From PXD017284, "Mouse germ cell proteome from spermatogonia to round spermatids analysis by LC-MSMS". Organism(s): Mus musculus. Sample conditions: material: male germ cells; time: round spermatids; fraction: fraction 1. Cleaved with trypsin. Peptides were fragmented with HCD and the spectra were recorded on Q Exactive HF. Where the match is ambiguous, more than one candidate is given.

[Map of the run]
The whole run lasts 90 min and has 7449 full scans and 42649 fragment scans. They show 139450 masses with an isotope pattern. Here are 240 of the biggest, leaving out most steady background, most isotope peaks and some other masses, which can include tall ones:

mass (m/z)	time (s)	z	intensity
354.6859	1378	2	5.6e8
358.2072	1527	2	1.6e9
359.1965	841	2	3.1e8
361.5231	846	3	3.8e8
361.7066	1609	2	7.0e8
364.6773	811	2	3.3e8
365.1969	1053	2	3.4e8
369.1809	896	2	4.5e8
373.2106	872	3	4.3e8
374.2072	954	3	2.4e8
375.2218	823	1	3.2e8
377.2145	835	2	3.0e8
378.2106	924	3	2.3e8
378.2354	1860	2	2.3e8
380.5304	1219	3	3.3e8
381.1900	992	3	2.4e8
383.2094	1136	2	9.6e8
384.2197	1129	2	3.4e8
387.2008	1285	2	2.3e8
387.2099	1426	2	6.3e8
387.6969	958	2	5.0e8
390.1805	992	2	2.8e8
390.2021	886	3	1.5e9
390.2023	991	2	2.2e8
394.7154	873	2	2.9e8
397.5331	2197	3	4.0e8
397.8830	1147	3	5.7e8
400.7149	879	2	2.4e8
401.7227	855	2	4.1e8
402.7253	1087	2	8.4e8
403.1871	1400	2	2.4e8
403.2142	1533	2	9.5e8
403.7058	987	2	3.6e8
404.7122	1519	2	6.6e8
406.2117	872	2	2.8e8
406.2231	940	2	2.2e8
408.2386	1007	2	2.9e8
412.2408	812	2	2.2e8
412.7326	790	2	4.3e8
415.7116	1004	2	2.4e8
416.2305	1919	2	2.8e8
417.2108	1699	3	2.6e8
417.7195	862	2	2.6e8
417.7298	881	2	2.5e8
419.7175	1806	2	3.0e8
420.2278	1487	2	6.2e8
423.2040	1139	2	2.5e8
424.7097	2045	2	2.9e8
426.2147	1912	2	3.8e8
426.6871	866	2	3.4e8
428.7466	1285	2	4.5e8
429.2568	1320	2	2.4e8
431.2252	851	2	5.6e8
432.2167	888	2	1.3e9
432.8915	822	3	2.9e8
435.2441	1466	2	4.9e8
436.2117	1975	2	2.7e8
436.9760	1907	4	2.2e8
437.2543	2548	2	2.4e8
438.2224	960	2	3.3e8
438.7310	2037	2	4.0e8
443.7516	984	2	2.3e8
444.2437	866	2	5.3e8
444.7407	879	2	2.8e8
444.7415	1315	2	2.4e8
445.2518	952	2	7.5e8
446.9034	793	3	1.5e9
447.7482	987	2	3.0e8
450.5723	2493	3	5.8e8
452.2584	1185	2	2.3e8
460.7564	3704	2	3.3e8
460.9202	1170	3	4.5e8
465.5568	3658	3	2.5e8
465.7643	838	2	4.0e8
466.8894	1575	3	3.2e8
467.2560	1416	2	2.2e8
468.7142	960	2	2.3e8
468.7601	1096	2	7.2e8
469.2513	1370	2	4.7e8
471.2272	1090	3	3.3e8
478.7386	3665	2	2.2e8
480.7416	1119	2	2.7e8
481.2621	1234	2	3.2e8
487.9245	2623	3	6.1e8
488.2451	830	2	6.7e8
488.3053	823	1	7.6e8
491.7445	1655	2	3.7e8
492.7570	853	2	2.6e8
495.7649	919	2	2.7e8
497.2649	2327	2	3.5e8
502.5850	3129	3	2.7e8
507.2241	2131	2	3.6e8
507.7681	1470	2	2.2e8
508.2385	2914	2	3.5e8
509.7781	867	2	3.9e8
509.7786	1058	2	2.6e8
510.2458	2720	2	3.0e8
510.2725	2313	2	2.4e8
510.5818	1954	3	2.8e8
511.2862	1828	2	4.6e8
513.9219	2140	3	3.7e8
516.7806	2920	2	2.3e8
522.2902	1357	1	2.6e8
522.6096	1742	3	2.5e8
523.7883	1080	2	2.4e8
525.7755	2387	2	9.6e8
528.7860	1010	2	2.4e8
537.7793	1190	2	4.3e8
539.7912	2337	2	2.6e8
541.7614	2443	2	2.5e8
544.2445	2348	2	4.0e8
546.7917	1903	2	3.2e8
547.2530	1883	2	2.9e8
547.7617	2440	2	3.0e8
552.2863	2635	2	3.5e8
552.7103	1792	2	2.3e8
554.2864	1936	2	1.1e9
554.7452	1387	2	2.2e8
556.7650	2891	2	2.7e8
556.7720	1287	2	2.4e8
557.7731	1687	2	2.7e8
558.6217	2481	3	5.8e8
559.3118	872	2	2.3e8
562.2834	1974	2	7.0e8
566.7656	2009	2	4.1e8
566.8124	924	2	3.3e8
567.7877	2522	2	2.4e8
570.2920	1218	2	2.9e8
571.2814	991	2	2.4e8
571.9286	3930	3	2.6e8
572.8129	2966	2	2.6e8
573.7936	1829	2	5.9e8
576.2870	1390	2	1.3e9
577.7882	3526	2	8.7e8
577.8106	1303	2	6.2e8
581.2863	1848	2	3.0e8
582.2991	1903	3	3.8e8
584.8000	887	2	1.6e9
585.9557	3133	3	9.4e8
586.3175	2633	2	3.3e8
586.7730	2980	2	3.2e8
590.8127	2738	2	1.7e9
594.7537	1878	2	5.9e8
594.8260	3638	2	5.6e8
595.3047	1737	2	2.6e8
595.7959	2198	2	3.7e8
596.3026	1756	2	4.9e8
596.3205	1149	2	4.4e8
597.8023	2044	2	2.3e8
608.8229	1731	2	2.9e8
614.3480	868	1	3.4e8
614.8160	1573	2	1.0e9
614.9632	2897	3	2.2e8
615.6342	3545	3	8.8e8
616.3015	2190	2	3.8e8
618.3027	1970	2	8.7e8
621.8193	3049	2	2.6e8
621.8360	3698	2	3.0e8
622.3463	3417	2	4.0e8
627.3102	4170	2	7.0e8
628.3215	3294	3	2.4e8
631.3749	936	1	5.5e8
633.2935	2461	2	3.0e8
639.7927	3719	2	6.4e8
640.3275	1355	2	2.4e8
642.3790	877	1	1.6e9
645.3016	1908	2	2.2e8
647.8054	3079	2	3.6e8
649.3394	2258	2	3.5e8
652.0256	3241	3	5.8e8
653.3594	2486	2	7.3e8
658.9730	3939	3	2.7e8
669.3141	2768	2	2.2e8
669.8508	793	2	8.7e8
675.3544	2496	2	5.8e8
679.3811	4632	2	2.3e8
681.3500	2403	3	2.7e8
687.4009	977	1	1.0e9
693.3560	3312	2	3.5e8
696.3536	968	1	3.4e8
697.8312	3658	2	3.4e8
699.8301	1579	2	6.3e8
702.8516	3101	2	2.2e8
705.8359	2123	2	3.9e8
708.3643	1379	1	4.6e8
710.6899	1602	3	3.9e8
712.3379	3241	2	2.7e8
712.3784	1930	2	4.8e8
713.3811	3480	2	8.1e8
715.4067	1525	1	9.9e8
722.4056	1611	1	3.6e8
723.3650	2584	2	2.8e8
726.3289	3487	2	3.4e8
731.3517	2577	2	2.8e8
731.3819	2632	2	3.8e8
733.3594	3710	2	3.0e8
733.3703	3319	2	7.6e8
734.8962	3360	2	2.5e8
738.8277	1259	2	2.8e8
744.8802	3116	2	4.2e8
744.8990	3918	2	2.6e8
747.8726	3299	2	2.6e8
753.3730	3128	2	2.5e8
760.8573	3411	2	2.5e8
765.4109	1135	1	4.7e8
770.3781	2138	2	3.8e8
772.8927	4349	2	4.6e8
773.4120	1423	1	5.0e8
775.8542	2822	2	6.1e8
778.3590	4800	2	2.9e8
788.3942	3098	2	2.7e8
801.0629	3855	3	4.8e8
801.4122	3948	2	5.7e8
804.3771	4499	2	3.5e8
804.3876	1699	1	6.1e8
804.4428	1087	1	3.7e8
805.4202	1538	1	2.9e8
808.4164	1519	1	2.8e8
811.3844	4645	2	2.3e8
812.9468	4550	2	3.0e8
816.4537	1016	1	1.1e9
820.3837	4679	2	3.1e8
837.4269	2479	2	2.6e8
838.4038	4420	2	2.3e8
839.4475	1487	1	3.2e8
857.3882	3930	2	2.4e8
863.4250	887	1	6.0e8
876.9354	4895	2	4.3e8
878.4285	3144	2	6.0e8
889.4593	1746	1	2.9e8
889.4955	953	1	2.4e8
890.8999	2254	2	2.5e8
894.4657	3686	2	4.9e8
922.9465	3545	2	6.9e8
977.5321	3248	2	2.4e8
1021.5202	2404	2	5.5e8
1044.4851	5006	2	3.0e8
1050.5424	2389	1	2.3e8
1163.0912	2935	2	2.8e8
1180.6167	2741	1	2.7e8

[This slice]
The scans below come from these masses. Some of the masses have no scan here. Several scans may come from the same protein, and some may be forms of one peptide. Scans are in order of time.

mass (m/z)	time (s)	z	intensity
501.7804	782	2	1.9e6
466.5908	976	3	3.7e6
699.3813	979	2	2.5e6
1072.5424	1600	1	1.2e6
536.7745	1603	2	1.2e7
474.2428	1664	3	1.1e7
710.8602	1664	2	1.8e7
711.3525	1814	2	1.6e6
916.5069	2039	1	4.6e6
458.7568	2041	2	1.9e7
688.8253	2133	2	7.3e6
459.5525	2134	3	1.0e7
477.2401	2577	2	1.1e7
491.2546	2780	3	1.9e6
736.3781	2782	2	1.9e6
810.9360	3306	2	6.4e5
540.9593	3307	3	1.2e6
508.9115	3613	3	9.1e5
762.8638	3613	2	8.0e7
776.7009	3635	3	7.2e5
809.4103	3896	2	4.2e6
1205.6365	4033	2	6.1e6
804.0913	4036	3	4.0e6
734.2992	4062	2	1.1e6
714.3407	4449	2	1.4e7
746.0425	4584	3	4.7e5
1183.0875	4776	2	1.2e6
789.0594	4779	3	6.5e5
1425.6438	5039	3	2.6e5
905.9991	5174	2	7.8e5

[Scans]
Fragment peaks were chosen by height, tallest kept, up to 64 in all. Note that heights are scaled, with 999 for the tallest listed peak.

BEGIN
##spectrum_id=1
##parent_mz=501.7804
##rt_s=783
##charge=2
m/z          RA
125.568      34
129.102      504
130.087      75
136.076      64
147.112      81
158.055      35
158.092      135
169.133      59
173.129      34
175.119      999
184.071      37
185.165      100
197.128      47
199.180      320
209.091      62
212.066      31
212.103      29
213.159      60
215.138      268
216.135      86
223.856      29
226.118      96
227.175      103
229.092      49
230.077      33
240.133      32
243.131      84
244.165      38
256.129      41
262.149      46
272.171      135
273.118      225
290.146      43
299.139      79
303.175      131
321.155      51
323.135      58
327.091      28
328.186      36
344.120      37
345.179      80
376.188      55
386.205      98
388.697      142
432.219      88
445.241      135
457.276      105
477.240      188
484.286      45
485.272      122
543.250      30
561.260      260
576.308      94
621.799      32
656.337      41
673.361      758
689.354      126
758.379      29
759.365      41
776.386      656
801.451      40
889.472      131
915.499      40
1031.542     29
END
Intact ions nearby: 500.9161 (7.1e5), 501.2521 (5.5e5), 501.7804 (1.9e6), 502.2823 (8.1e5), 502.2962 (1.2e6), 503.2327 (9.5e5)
Potential peptides: {"ILSKEEQR": "99%"}
Fragment ions: 175.119 y1, 776.386 y6, 199.180 a2, 561.260 y4, 388.697 y6^2+, 445.241 y7^2+, 158.092 y1-17, 303.175 y2, 889.472 y7, 689.354 y5, 227.175 b2, 432.219 y3, 216.135 int SK, 345.179 y5^2+, 759.365 y6-17, 543.250 y4-18, 758.379 y6-18

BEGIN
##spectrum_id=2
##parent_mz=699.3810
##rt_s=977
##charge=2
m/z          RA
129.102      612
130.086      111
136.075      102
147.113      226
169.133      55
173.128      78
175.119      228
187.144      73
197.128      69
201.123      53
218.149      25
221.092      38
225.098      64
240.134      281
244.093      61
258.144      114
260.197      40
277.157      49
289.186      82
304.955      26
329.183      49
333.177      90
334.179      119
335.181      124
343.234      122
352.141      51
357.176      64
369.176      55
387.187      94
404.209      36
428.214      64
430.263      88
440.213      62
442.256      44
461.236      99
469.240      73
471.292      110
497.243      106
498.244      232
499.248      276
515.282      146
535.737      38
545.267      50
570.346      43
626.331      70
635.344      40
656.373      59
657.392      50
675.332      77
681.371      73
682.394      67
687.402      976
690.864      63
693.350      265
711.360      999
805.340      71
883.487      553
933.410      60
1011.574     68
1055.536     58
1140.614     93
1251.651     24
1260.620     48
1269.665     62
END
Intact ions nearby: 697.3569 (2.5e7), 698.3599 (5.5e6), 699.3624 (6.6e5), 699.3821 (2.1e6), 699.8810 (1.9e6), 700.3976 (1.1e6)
Potential peptides: {"KEEKPEVQSPVK": "99%"}
Fragment ions: 129.102 y1-18, 883.487 y8, 240.134 b2-18, 147.113 y1, 515.282 b4, 343.234 y3, 258.144 b2, 130.086 y1-17, 387.187 b3, 1140.614 y10, 430.263 y4, 626.331 b11^2+, 1011.574 y9, 357.176 int EVQ, 690.864 precursor-17^2+, 1269.665 y11, 1055.536 b9, 369.176 b3-18, 657.392 y6, 1251.651 b11

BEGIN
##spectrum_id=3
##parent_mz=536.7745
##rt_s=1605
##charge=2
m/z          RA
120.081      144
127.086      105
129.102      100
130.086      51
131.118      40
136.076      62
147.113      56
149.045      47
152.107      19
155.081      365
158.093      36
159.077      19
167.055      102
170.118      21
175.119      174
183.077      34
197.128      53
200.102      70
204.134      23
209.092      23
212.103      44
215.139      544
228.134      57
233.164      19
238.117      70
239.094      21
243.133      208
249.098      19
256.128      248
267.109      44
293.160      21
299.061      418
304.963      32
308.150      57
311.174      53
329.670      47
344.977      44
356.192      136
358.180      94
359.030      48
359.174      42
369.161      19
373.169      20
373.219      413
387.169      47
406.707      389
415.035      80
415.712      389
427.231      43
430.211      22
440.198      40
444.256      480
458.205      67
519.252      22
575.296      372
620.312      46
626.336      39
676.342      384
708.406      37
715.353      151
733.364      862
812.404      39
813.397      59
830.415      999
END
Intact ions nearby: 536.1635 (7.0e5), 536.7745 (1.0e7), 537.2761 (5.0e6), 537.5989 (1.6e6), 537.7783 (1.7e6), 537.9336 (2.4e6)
Potential peptides: {"LEPGTMAPTR": "99%"}
Fragment ions: 830.415 y8, 733.364 y7, 215.139 a2, 444.256 y4, 373.219 y3, 406.707 y8-18^2+, 415.712 y8^2+, 676.342 y6, 575.296 y5, 155.081 int PG, 256.128 int PGT, 243.133 b2, 175.119 y1, 715.353 y7-18, 356.192 y3-17, 127.086 int PG-28, 358.180 y7-18^2+, 238.117 int PGT-18, 458.205 int PGTMA, 813.397 y8-17, 329.670 y6-18^2+, 387.169 int PGTM, 427.231 y4-17, 812.404 y8-18, 158.093 y1-17, 159.077 int GT

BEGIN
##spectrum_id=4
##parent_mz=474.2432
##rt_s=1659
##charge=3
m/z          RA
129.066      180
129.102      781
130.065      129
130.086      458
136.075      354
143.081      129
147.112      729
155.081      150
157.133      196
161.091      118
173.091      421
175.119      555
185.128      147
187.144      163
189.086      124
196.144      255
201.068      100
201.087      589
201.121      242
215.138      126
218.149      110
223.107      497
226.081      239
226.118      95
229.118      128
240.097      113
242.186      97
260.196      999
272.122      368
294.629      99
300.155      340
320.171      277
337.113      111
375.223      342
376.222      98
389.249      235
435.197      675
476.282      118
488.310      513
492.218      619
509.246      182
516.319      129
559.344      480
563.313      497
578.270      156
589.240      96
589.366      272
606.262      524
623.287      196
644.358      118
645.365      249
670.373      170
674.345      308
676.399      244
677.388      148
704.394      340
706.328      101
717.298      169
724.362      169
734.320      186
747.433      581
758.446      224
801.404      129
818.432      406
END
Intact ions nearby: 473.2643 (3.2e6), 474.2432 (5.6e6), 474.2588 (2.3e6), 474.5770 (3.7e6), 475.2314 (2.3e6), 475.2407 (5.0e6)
Potential peptides: {"RYDGNQQALDLK": "99%"}
Fragment ions: 260.196 y2, 129.102 y1-18, 147.112 y1, 435.197 b3, 492.218 b4, 606.262 b5, 488.310 y4, 559.344 y5, 130.086 y1-17, 136.075 Y immonium, 375.223 y3, 300.155 int ALD, 320.171 b2, 734.320 b6, 670.373 y6-17, 717.298 b6-17, 578.270 a5, 706.328 a6, 294.629 b5-18^2+, 242.186 y2-18, 589.240 b5-17

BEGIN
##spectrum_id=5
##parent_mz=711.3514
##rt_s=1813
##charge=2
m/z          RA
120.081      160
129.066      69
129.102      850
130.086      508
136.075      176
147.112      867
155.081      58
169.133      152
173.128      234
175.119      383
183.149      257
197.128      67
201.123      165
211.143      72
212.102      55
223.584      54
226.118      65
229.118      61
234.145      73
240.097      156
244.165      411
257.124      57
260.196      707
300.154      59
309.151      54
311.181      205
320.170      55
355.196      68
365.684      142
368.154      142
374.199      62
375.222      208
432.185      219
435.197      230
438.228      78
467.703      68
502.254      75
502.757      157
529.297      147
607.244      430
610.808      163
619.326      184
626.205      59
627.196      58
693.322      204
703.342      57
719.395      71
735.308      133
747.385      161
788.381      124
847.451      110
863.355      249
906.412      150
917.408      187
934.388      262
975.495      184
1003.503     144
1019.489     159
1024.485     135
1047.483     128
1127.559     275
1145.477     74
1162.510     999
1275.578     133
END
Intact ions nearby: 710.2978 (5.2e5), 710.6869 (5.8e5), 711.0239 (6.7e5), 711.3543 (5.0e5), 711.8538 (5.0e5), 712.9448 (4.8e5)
Compared with scan 4, this peptide measures about 0.98 Da heavier. Recurring here: scan 4's b2, b3, y1, y2 and y3. Moved by the same mass: that scan's b5 to 607.244, b6 to 735.308.
Potential peptides: {"RYDGN(deam)QQALDLK": "98%"}
Fragment ions: 1162.510 b10, 147.112 y1, 129.102 y1-18, 260.196 y2, 130.086 y1-17, 607.244 b5, 863.355 b7, 435.197 b3, 432.185 b7^2+, 375.222 y3, 136.075 Y immonium, 201.123 int LD-28, 1019.489 a9, 368.154 b6^2+, 735.308 b6, 1047.483 b9, 1145.477 b10-17, 467.703 b8^2+, 229.118 int LD, 300.154 int ALD, 257.124 int QQ, 320.170 b2

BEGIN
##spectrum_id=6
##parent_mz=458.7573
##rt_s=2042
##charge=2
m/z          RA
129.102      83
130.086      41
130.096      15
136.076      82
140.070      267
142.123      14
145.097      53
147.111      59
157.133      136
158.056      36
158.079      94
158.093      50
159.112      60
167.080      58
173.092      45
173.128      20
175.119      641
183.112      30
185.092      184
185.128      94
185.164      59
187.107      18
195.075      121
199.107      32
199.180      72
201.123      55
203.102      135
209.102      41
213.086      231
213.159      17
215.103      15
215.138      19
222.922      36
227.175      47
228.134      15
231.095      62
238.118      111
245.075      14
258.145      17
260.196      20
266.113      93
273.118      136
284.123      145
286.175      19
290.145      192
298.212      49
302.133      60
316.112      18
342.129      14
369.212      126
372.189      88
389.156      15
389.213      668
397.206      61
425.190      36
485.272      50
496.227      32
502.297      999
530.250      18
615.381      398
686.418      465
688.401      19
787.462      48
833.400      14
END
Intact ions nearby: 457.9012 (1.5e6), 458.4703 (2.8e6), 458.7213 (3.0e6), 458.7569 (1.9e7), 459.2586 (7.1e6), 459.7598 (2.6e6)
Potential peptides: {"ETALLVDR": "99%"}
Fragment ions: 502.297 y4, 389.213 y3, 175.119 y1, 686.418 y6, 615.381 y5, 213.086 b2-18, 290.145 y2, 284.123 b3-18, 273.118 y2-17, 157.133 int AL-28, 203.102 a2, 185.128 int AL, 372.189 y3-17, 199.180 int LL-28, 231.095 b2, 397.206 b4-18, 302.133 b3, 185.164 int LV-28, 145.097 int TA-28, 485.272 y4-17, 158.093 y1-17, 298.212 int ALL, 787.462 y7, 227.175 int LL, 173.092 int TA, 286.175 int TAL, 187.107 int VD-28, 213.159 int LV, 215.103 int VD

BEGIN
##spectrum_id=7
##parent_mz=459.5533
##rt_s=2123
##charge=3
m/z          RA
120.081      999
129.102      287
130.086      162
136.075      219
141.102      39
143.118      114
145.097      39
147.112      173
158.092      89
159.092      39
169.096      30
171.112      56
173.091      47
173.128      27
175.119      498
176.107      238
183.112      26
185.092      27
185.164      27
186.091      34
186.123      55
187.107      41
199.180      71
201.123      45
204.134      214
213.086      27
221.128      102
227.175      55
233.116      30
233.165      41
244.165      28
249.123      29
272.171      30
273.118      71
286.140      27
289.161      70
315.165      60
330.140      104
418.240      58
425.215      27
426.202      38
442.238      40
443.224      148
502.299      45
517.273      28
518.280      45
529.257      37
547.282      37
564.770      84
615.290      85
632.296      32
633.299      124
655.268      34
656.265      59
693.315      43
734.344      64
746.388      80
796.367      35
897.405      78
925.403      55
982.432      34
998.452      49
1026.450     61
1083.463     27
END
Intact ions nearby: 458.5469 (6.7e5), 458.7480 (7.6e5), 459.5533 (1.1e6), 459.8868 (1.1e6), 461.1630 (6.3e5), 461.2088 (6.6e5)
Potential peptides: {"FTAFREEYEGK": "99%"}
Fragment ions: 120.081 F immonium, 129.102 y1-18, 136.075 Y immonium, 204.134 y2, 147.112 y1, 130.086 y1-17, 221.128 a2, 615.290 y10^2+, 564.770 y9^2+, 315.165 y3-18, 186.123 y2-18, 187.107 y2-17, 529.257 y8^2+, 249.123 b2

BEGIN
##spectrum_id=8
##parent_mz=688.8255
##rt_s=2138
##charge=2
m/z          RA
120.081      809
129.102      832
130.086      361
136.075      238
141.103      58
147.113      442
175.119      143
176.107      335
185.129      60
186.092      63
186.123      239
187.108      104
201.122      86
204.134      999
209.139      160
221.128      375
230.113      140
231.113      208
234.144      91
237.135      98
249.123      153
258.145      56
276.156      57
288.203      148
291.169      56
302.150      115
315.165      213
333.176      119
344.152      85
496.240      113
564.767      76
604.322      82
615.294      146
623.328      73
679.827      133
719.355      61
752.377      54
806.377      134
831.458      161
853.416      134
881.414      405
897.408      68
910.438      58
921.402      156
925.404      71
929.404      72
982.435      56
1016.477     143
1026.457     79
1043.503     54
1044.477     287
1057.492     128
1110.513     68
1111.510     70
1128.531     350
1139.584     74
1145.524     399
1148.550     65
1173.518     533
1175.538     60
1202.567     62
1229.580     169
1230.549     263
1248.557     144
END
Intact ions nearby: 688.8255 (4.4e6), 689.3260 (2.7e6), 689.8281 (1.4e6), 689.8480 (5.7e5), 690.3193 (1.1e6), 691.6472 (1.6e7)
Same neutral mass as scan 7, at another charge and at about the same time. Recurring here: scan 7's b2, y1, y2, y9^2+ and y10^2+.
Potential peptides: {"FTAFREEYEGK": "99%"}
Fragment ions: 204.134 y2, 129.102 y1-18, 120.081 F immonium, 1173.518 b9, 147.113 y1, 881.414 b7, 1145.524 a9, 221.128 a2, 130.086 y1-17, 1128.531 y9, 1044.477 b8, 1230.549 b10, 186.123 y2-18, 136.075 Y immonium, 315.165 y3-18, 231.113 b2-18, 1229.580 y10, 249.123 b2, 615.294 y10^2+, 1016.477 a8, 853.416 a7, 679.827 precursor-18^2+, 1057.492 y8, 333.176 y3, 302.150 b3-18, 496.240 y4, 187.108 y2-17, 1026.457 b8-18, 564.767 y9^2+, 623.328 b5, 1111.510 y9-17, 1110.513 y9-18, 752.377 b6

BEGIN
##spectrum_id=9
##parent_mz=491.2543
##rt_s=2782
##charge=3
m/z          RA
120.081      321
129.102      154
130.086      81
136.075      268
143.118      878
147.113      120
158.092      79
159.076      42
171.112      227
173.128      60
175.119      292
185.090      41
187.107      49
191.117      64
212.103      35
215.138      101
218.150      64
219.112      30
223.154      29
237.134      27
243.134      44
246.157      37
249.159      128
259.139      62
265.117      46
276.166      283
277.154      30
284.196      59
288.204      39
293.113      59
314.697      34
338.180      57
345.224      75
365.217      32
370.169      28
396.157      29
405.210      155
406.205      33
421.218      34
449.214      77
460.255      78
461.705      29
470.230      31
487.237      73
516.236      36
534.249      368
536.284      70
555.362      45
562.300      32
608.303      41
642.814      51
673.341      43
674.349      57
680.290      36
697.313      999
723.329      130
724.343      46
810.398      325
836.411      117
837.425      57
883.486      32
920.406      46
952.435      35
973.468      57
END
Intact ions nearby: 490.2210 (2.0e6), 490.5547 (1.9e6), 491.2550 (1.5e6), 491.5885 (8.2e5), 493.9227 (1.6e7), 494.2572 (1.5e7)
Potential peptides: {"GLQTVHIN(deam)ENFAK": "95%"}
Fragment ions: 143.118 a2, 120.081 F immonium, 171.112 b2, 129.102 y1-18, 723.329 y6, 147.113 y1, 836.411 y7, 130.086 y1-17, 487.237 y8^2+, 218.150 y2, 973.468 y8, 338.180 int TVH, 642.814 y11-17^2+, 608.303 y5, 365.217 y3

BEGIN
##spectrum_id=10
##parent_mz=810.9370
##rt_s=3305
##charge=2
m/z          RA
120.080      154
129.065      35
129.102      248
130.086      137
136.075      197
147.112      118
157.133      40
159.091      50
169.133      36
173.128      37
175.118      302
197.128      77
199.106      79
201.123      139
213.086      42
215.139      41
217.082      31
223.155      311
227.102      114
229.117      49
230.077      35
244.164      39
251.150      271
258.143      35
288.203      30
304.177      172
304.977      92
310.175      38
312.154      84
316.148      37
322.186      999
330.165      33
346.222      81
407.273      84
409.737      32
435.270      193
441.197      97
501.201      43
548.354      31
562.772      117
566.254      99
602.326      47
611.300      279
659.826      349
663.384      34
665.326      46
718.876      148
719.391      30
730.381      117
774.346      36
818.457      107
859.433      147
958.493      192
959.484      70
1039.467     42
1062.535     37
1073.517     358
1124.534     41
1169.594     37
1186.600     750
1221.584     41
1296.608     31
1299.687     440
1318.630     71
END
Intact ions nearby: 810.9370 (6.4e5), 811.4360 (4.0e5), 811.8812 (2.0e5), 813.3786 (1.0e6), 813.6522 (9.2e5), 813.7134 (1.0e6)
Potential peptides: {"AIHILDVEQGQLER": "99%"}
Fragment ions: 322.186 b3, 1186.600 y10, 1299.687 y11, 1073.517 y9, 223.155 int IH-28, 175.118 y1, 251.150 int IH, 435.270 b4, 958.493 y8, 304.177 b3-18, 718.876 y12^2+, 201.123 int LD-28, 730.381 y6, 407.273 a4, 229.117 int LD, 602.326 y5, 157.133 a2, 663.384 b6, 548.354 b5

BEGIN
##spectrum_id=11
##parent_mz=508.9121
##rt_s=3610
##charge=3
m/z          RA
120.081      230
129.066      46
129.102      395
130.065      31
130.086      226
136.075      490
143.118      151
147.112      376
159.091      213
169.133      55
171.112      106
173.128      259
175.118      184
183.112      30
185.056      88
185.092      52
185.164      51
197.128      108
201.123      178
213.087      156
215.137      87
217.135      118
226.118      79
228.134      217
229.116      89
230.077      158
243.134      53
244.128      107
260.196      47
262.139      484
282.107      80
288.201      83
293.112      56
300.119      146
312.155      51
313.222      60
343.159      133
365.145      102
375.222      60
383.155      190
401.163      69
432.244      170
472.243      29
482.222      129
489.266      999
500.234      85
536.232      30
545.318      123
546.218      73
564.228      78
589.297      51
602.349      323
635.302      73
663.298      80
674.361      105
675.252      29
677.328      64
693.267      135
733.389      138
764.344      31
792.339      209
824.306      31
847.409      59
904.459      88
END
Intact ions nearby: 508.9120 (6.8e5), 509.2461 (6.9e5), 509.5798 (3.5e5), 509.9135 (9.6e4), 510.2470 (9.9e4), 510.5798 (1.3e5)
Potential peptides: {"VPDSTYEMIGGLDK": "99%"}
Fragment ions: 489.266 y5, 136.075 Y immonium, 262.139 y2, 129.102 y1-18, 147.112 y1, 602.349 y6, 130.086 y1-17, 228.134 int IGG, 792.339 b7, 201.123 int LD-28, 432.244 y4, 213.087 int PD, 143.118 int IG-28, 300.119 int PDS, 733.389 y7, 693.267 int PDSTYE, 343.159 int GGLD, 482.222 b5-18, 197.128 b2, 244.128 y2-18, 171.112 int IG, 229.116 int LD, 500.234 b5, 663.298 b6, 282.107 int PDS-18, 564.228 int PDSTY, 635.302 a6, 401.163 int PDST, 375.222 y3, 293.112 int YE, 169.133 a2, 185.092 int PD-28, 312.155 b3, 764.344 a7, 472.243 y5-17

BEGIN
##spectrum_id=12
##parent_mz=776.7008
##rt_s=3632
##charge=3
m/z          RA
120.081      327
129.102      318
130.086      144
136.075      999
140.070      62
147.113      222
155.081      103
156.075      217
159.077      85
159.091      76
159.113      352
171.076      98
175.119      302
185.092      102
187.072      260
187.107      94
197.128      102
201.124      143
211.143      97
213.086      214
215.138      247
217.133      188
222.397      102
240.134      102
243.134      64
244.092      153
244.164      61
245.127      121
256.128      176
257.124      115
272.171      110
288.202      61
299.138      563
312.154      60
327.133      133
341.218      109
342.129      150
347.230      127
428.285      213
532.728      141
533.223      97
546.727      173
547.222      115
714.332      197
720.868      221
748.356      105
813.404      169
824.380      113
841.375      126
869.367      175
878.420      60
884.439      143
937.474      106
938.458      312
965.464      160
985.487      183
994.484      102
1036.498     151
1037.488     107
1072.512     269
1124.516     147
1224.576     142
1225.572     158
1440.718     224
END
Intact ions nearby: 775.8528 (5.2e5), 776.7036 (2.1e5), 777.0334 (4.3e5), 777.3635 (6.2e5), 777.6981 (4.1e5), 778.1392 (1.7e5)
Potential peptides: no confident match

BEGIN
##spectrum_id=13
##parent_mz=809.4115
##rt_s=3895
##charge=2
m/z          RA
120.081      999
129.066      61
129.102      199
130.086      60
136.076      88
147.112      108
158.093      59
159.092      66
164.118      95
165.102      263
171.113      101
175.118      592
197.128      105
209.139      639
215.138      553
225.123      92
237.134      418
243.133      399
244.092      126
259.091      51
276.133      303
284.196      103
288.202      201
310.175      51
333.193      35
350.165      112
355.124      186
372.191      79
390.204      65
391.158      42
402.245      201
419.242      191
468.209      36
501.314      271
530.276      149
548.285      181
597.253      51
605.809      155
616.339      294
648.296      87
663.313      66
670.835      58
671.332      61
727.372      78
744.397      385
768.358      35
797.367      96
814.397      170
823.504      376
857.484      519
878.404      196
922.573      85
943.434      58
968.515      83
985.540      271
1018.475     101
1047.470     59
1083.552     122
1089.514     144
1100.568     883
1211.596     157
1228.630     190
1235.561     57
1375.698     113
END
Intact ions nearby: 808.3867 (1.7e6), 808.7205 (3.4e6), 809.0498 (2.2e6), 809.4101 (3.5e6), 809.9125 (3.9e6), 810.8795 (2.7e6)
Potential peptides: {"ELFQN(deam)QLQDVNLR": "99%"}
Fragment ions: 120.081 F immonium, 1100.568 y9, 175.118 y1, 215.138 a2, 857.484 y7, 243.133 b2, 744.397 y6, 276.133 int FQ, 616.339 y5, 501.314 y4, 985.540 y8, 402.245 y3, 288.202 y2, 1228.630 y10, 1211.596 y10-17, 605.809 y10-18^2+, 244.092 int QN(deam), 1375.698 y11, 225.123 b2-18, 968.515 y8-17, 372.191 b3-18, 727.372 y6-17, 390.204 b3, 158.093 y1-17, 391.158 int FQN(deam)

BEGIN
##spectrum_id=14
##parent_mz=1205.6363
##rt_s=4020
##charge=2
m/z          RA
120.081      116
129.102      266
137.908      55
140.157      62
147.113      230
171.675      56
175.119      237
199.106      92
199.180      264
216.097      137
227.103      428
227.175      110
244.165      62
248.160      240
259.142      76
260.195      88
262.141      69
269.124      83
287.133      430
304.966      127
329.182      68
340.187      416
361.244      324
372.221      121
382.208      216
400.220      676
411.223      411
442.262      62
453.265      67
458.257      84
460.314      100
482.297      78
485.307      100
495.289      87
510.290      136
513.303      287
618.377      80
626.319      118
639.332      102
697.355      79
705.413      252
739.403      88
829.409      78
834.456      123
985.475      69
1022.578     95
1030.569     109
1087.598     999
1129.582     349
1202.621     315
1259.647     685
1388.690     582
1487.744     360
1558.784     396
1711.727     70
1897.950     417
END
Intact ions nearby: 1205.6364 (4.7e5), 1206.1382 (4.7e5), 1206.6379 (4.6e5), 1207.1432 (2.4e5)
Potential peptides: {"IITGGAPELAVEGN(deam)GPVESSAVLTK": "99%"}
Fragment ions: 1087.598 y11, 1259.647 y13, 1388.690 y14, 287.133 int TGGA, 227.103 int PE, 1897.950 y19, 340.187 int PEL, 411.223 int APEL, 1558.784 y16, 1487.744 y15, 361.244 y3, 1202.621 y12, 513.303 b6, 129.102 y1-18, 199.180 a2, 705.413 y7, 248.160 y2, 147.113 y1, 216.097 int TGG, 510.290 int PELAV, 834.456 y8, 227.175 b2, 1030.569 y10, 639.332 int PELAVE, 460.314 y4, 485.307 a6, 1022.578 b11, 199.106 int PE-28, 739.403 b8, 495.289 b6-18, 618.377 y6, 329.182 int ITGG, 442.262 b5

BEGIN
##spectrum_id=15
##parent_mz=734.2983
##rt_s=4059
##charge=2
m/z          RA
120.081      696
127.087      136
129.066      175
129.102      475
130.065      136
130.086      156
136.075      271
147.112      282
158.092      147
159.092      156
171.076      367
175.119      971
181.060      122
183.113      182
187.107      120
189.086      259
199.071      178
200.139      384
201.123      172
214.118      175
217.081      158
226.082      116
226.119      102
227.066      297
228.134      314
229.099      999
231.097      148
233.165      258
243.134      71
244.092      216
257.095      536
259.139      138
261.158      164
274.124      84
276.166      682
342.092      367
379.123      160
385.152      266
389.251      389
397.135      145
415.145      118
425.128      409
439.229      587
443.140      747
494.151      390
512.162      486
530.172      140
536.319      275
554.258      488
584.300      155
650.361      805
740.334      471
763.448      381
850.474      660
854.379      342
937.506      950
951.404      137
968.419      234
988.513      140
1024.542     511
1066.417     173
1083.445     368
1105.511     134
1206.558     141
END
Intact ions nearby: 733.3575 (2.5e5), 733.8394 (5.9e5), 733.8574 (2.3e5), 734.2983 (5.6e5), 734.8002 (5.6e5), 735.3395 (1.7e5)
Potential peptides: {"C(pyrocam)LQDNNWDYTR": "75%", "none of these": "25%"}
Fragment ions: 229.099 a2, 175.119 y1, 276.166 y2, 439.229 y3, 257.095 b2, 554.258 y4, 740.334 y5, 1083.445 y8, 854.379 y6, 136.075 Y immonium, 385.152 b3, 968.419 y7, 1066.417 y8-17, 159.092 W immonium, 158.092 y1-17, 259.139 y2-17

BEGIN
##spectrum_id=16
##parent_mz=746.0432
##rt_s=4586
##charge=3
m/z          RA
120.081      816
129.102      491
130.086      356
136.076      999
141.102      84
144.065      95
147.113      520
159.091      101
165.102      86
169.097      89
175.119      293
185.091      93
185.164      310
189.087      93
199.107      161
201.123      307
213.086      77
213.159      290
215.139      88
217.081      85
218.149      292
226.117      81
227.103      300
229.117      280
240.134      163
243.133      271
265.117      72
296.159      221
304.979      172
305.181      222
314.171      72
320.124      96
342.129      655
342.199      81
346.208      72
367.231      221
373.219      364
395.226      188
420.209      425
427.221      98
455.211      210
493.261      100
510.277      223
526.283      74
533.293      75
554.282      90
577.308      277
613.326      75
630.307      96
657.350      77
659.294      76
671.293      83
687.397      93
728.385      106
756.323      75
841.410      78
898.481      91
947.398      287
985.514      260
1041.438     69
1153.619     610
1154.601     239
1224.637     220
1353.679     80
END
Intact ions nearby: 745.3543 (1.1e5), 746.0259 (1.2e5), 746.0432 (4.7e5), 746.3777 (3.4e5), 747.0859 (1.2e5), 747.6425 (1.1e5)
Potential peptides: {"DTPEDIVLEAPASGLAFHPTR": "99%"}
Fragment ions: 120.081 F immonium, 342.129 int PED, 1153.619 y11, 373.219 y3, 175.119 y1, 577.308 y11^2+, 985.514 y9, 510.277 y4, 296.159 int LEA-18, 1224.637 y12, 455.211 int PEDI, 240.134 int APA, 728.385 y6, 493.261 y9^2+, 189.087 a2, 898.481 y8, 554.282 int PEDIV, 217.081 b2, 671.293 b6, 342.199 int VLE, 1353.679 y13, 657.350 y5, 314.171 int LEA

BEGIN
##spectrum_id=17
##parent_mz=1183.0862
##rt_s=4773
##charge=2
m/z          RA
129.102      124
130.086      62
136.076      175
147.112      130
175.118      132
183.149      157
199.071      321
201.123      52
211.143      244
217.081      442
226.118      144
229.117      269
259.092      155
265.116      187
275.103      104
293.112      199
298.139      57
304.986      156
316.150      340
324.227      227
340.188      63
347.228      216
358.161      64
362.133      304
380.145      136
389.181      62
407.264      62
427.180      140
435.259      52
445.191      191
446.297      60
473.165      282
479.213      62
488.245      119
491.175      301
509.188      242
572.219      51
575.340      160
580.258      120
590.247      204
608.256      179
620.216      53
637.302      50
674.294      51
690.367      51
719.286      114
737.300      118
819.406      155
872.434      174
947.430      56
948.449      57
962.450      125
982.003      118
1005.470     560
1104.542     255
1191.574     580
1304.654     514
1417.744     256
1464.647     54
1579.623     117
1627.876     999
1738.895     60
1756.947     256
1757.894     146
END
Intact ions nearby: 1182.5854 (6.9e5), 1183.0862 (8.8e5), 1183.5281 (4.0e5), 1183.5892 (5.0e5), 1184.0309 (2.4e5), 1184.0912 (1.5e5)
Potential peptides: {"EYSEVEPIILSVGEEDEVSIK picked at isotope +1": "99%"}
Fragment ions: 1627.876 y15, 1191.574 y11, 1005.470 y9, 1304.654 y12, 217.081 int SE, 316.150 int SEV, 199.071 int SE-18, 362.133 b3-18, 491.175 b4-18, 229.117 int EV, 1417.744 y13, 1104.542 y10, 211.143 int PI, 509.188 b4, 324.227 int PII, 347.228 y3, 590.247 b5-18, 293.112 b2, 445.191 int SEVE, 265.116 a2, 608.256 b5, 136.076 Y immonium, 575.340 y5, 183.149 int PI-28, 819.406 y7, 259.092 int EE, 380.145 b3, 147.112 y1, 129.102 y1-18, 580.258 a5, 737.300 b6, 719.286 b6-18, 275.103 b2-18, 358.161 int EVE, 340.188 int EPI, 479.213 int YSEV, 130.086 y1-17, 1738.895 y16-18, 446.297 y4, 948.449 y8, 298.139 int SEV-18, 947.430 b8, 201.123 int LS, 690.367 y6

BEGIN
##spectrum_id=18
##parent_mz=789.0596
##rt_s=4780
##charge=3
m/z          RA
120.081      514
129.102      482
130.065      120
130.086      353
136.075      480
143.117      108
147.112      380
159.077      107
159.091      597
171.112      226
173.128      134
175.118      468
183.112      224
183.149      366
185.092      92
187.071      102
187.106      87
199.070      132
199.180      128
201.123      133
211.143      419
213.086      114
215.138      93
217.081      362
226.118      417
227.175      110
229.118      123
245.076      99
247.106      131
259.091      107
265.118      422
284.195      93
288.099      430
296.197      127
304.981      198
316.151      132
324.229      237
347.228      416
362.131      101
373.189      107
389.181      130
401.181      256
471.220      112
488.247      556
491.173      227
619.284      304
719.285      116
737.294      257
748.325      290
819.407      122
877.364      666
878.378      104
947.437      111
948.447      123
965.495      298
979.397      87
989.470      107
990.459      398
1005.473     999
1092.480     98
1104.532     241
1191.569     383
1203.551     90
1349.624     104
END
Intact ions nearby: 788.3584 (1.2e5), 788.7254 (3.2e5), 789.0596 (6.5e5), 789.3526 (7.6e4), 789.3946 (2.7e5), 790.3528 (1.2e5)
Potential peptides: {"EYSEVEPIILSVGEEDEVSIK picked at isotope +1": "90%"}
Fragment ions: 1005.473 y9, 129.102 y1-18, 136.075 Y immonium, 265.118 a2, 347.228 y3, 1191.569 y11, 147.112 y1, 130.086 y1-17, 737.294 b6, 1104.532 y10, 324.229 int PII, 491.173 b4-18, 316.151 int SEV, 948.447 y8, 819.407 y7, 719.285 b6-18, 947.437 b8, 362.131 b3-18, 215.138 y4-17^2+

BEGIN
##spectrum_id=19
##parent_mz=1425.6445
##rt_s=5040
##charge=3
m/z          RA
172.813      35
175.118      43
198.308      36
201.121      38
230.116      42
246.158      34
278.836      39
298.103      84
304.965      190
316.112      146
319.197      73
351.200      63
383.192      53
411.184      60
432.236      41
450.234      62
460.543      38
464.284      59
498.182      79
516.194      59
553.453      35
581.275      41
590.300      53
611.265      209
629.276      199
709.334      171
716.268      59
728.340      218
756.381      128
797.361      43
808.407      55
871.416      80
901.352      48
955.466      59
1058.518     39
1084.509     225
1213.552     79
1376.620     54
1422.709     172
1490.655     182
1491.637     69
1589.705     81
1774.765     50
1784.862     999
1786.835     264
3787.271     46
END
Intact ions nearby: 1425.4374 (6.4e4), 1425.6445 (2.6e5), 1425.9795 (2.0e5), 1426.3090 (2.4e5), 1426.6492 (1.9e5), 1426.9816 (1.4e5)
Potential peptides: not identified

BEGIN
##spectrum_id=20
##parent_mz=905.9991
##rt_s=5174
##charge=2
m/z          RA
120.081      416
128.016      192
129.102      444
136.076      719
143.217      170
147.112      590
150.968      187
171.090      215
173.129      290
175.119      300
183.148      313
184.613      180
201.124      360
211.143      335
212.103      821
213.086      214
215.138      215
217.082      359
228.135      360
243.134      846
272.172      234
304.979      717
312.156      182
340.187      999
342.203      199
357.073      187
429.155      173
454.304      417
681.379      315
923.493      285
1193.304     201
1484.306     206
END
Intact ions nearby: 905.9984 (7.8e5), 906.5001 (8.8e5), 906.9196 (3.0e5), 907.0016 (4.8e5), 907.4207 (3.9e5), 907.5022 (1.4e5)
Potential peptides: unknown

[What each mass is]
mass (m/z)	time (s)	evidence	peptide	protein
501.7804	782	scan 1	ILSKEEQR	Spg7
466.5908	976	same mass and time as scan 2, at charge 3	KEEKPEVQSPVK	Ube2o
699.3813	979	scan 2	KEEKPEVQSPVK	Ube2o
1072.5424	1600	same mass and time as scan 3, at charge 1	LEPGTMAPTR	Tpi1
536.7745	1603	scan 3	LEPGTMAPTR	Tpi1
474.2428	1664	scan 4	RYDGNQQALDLK	Nxf1
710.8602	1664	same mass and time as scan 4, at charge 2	RYDGNQQALDLK	Nxf1
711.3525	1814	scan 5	RYDGN(deam)QQALDLK	Nxf1
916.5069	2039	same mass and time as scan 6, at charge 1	ETALLVDR	Cstf3
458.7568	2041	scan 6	ETALLVDR	Cstf3
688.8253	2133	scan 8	FTAFREEYEGK	Cstf3
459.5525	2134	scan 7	FTAFREEYEGK	Cstf3
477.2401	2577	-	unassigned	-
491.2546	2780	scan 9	GLQTVHIN(deam)ENFAK	Snw1
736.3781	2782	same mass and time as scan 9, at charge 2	GLQTVHIN(deam)ENFAK	Snw1
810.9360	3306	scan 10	AIHILDVEQGQLER	Wdr55
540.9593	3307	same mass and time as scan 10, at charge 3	AIHILDVEQGQLER	Wdr55
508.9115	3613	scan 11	VPDSTYEMIGGLDK	Psmc5
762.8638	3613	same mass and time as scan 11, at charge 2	VPDSTYEMIGGLDK	Psmc5
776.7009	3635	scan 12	unassigned	-
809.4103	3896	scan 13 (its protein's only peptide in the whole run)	ELFQN(deam)QLQDVNLR	Dpep3 (rests on one peptide)
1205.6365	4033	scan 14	IITGGAPELAVEGN(deam)GPVESSAVLTK	Cstf3
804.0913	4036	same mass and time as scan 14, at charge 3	IITGGAPELAVEGN(deam)GPVESSAVLTK	Cstf3
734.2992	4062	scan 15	C(pyrocam)LQDNNWDYTR (uncertain)	Nxf1, if the peptide is right
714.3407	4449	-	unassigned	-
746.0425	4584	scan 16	DTPEDIVLEAPASGLAFHPTR	Wdr55
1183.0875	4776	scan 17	EYSEVEPIILSVGEEDEVSIK picked at isotope +1	Gfus
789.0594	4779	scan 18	EYSEVEPIILSVGEEDEVSIK picked at isotope +1	Gfus
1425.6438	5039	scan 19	unassigned	-
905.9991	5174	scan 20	unassigned	-

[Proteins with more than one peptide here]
- Scans 6, 7, 8 and 14: 3 peptides of Cleavage stimulation factor subunit 3 (Cstf3, Q99LI7). These scans cover residues 509-527 and 658-682 of its 717 residues.
- Scans 10 and 16: 2 peptides of WD repeat-containing protein 55 (Wdr55, Q9CX97). These scans cover residues 31-51 and 108-121 of its 388 residues.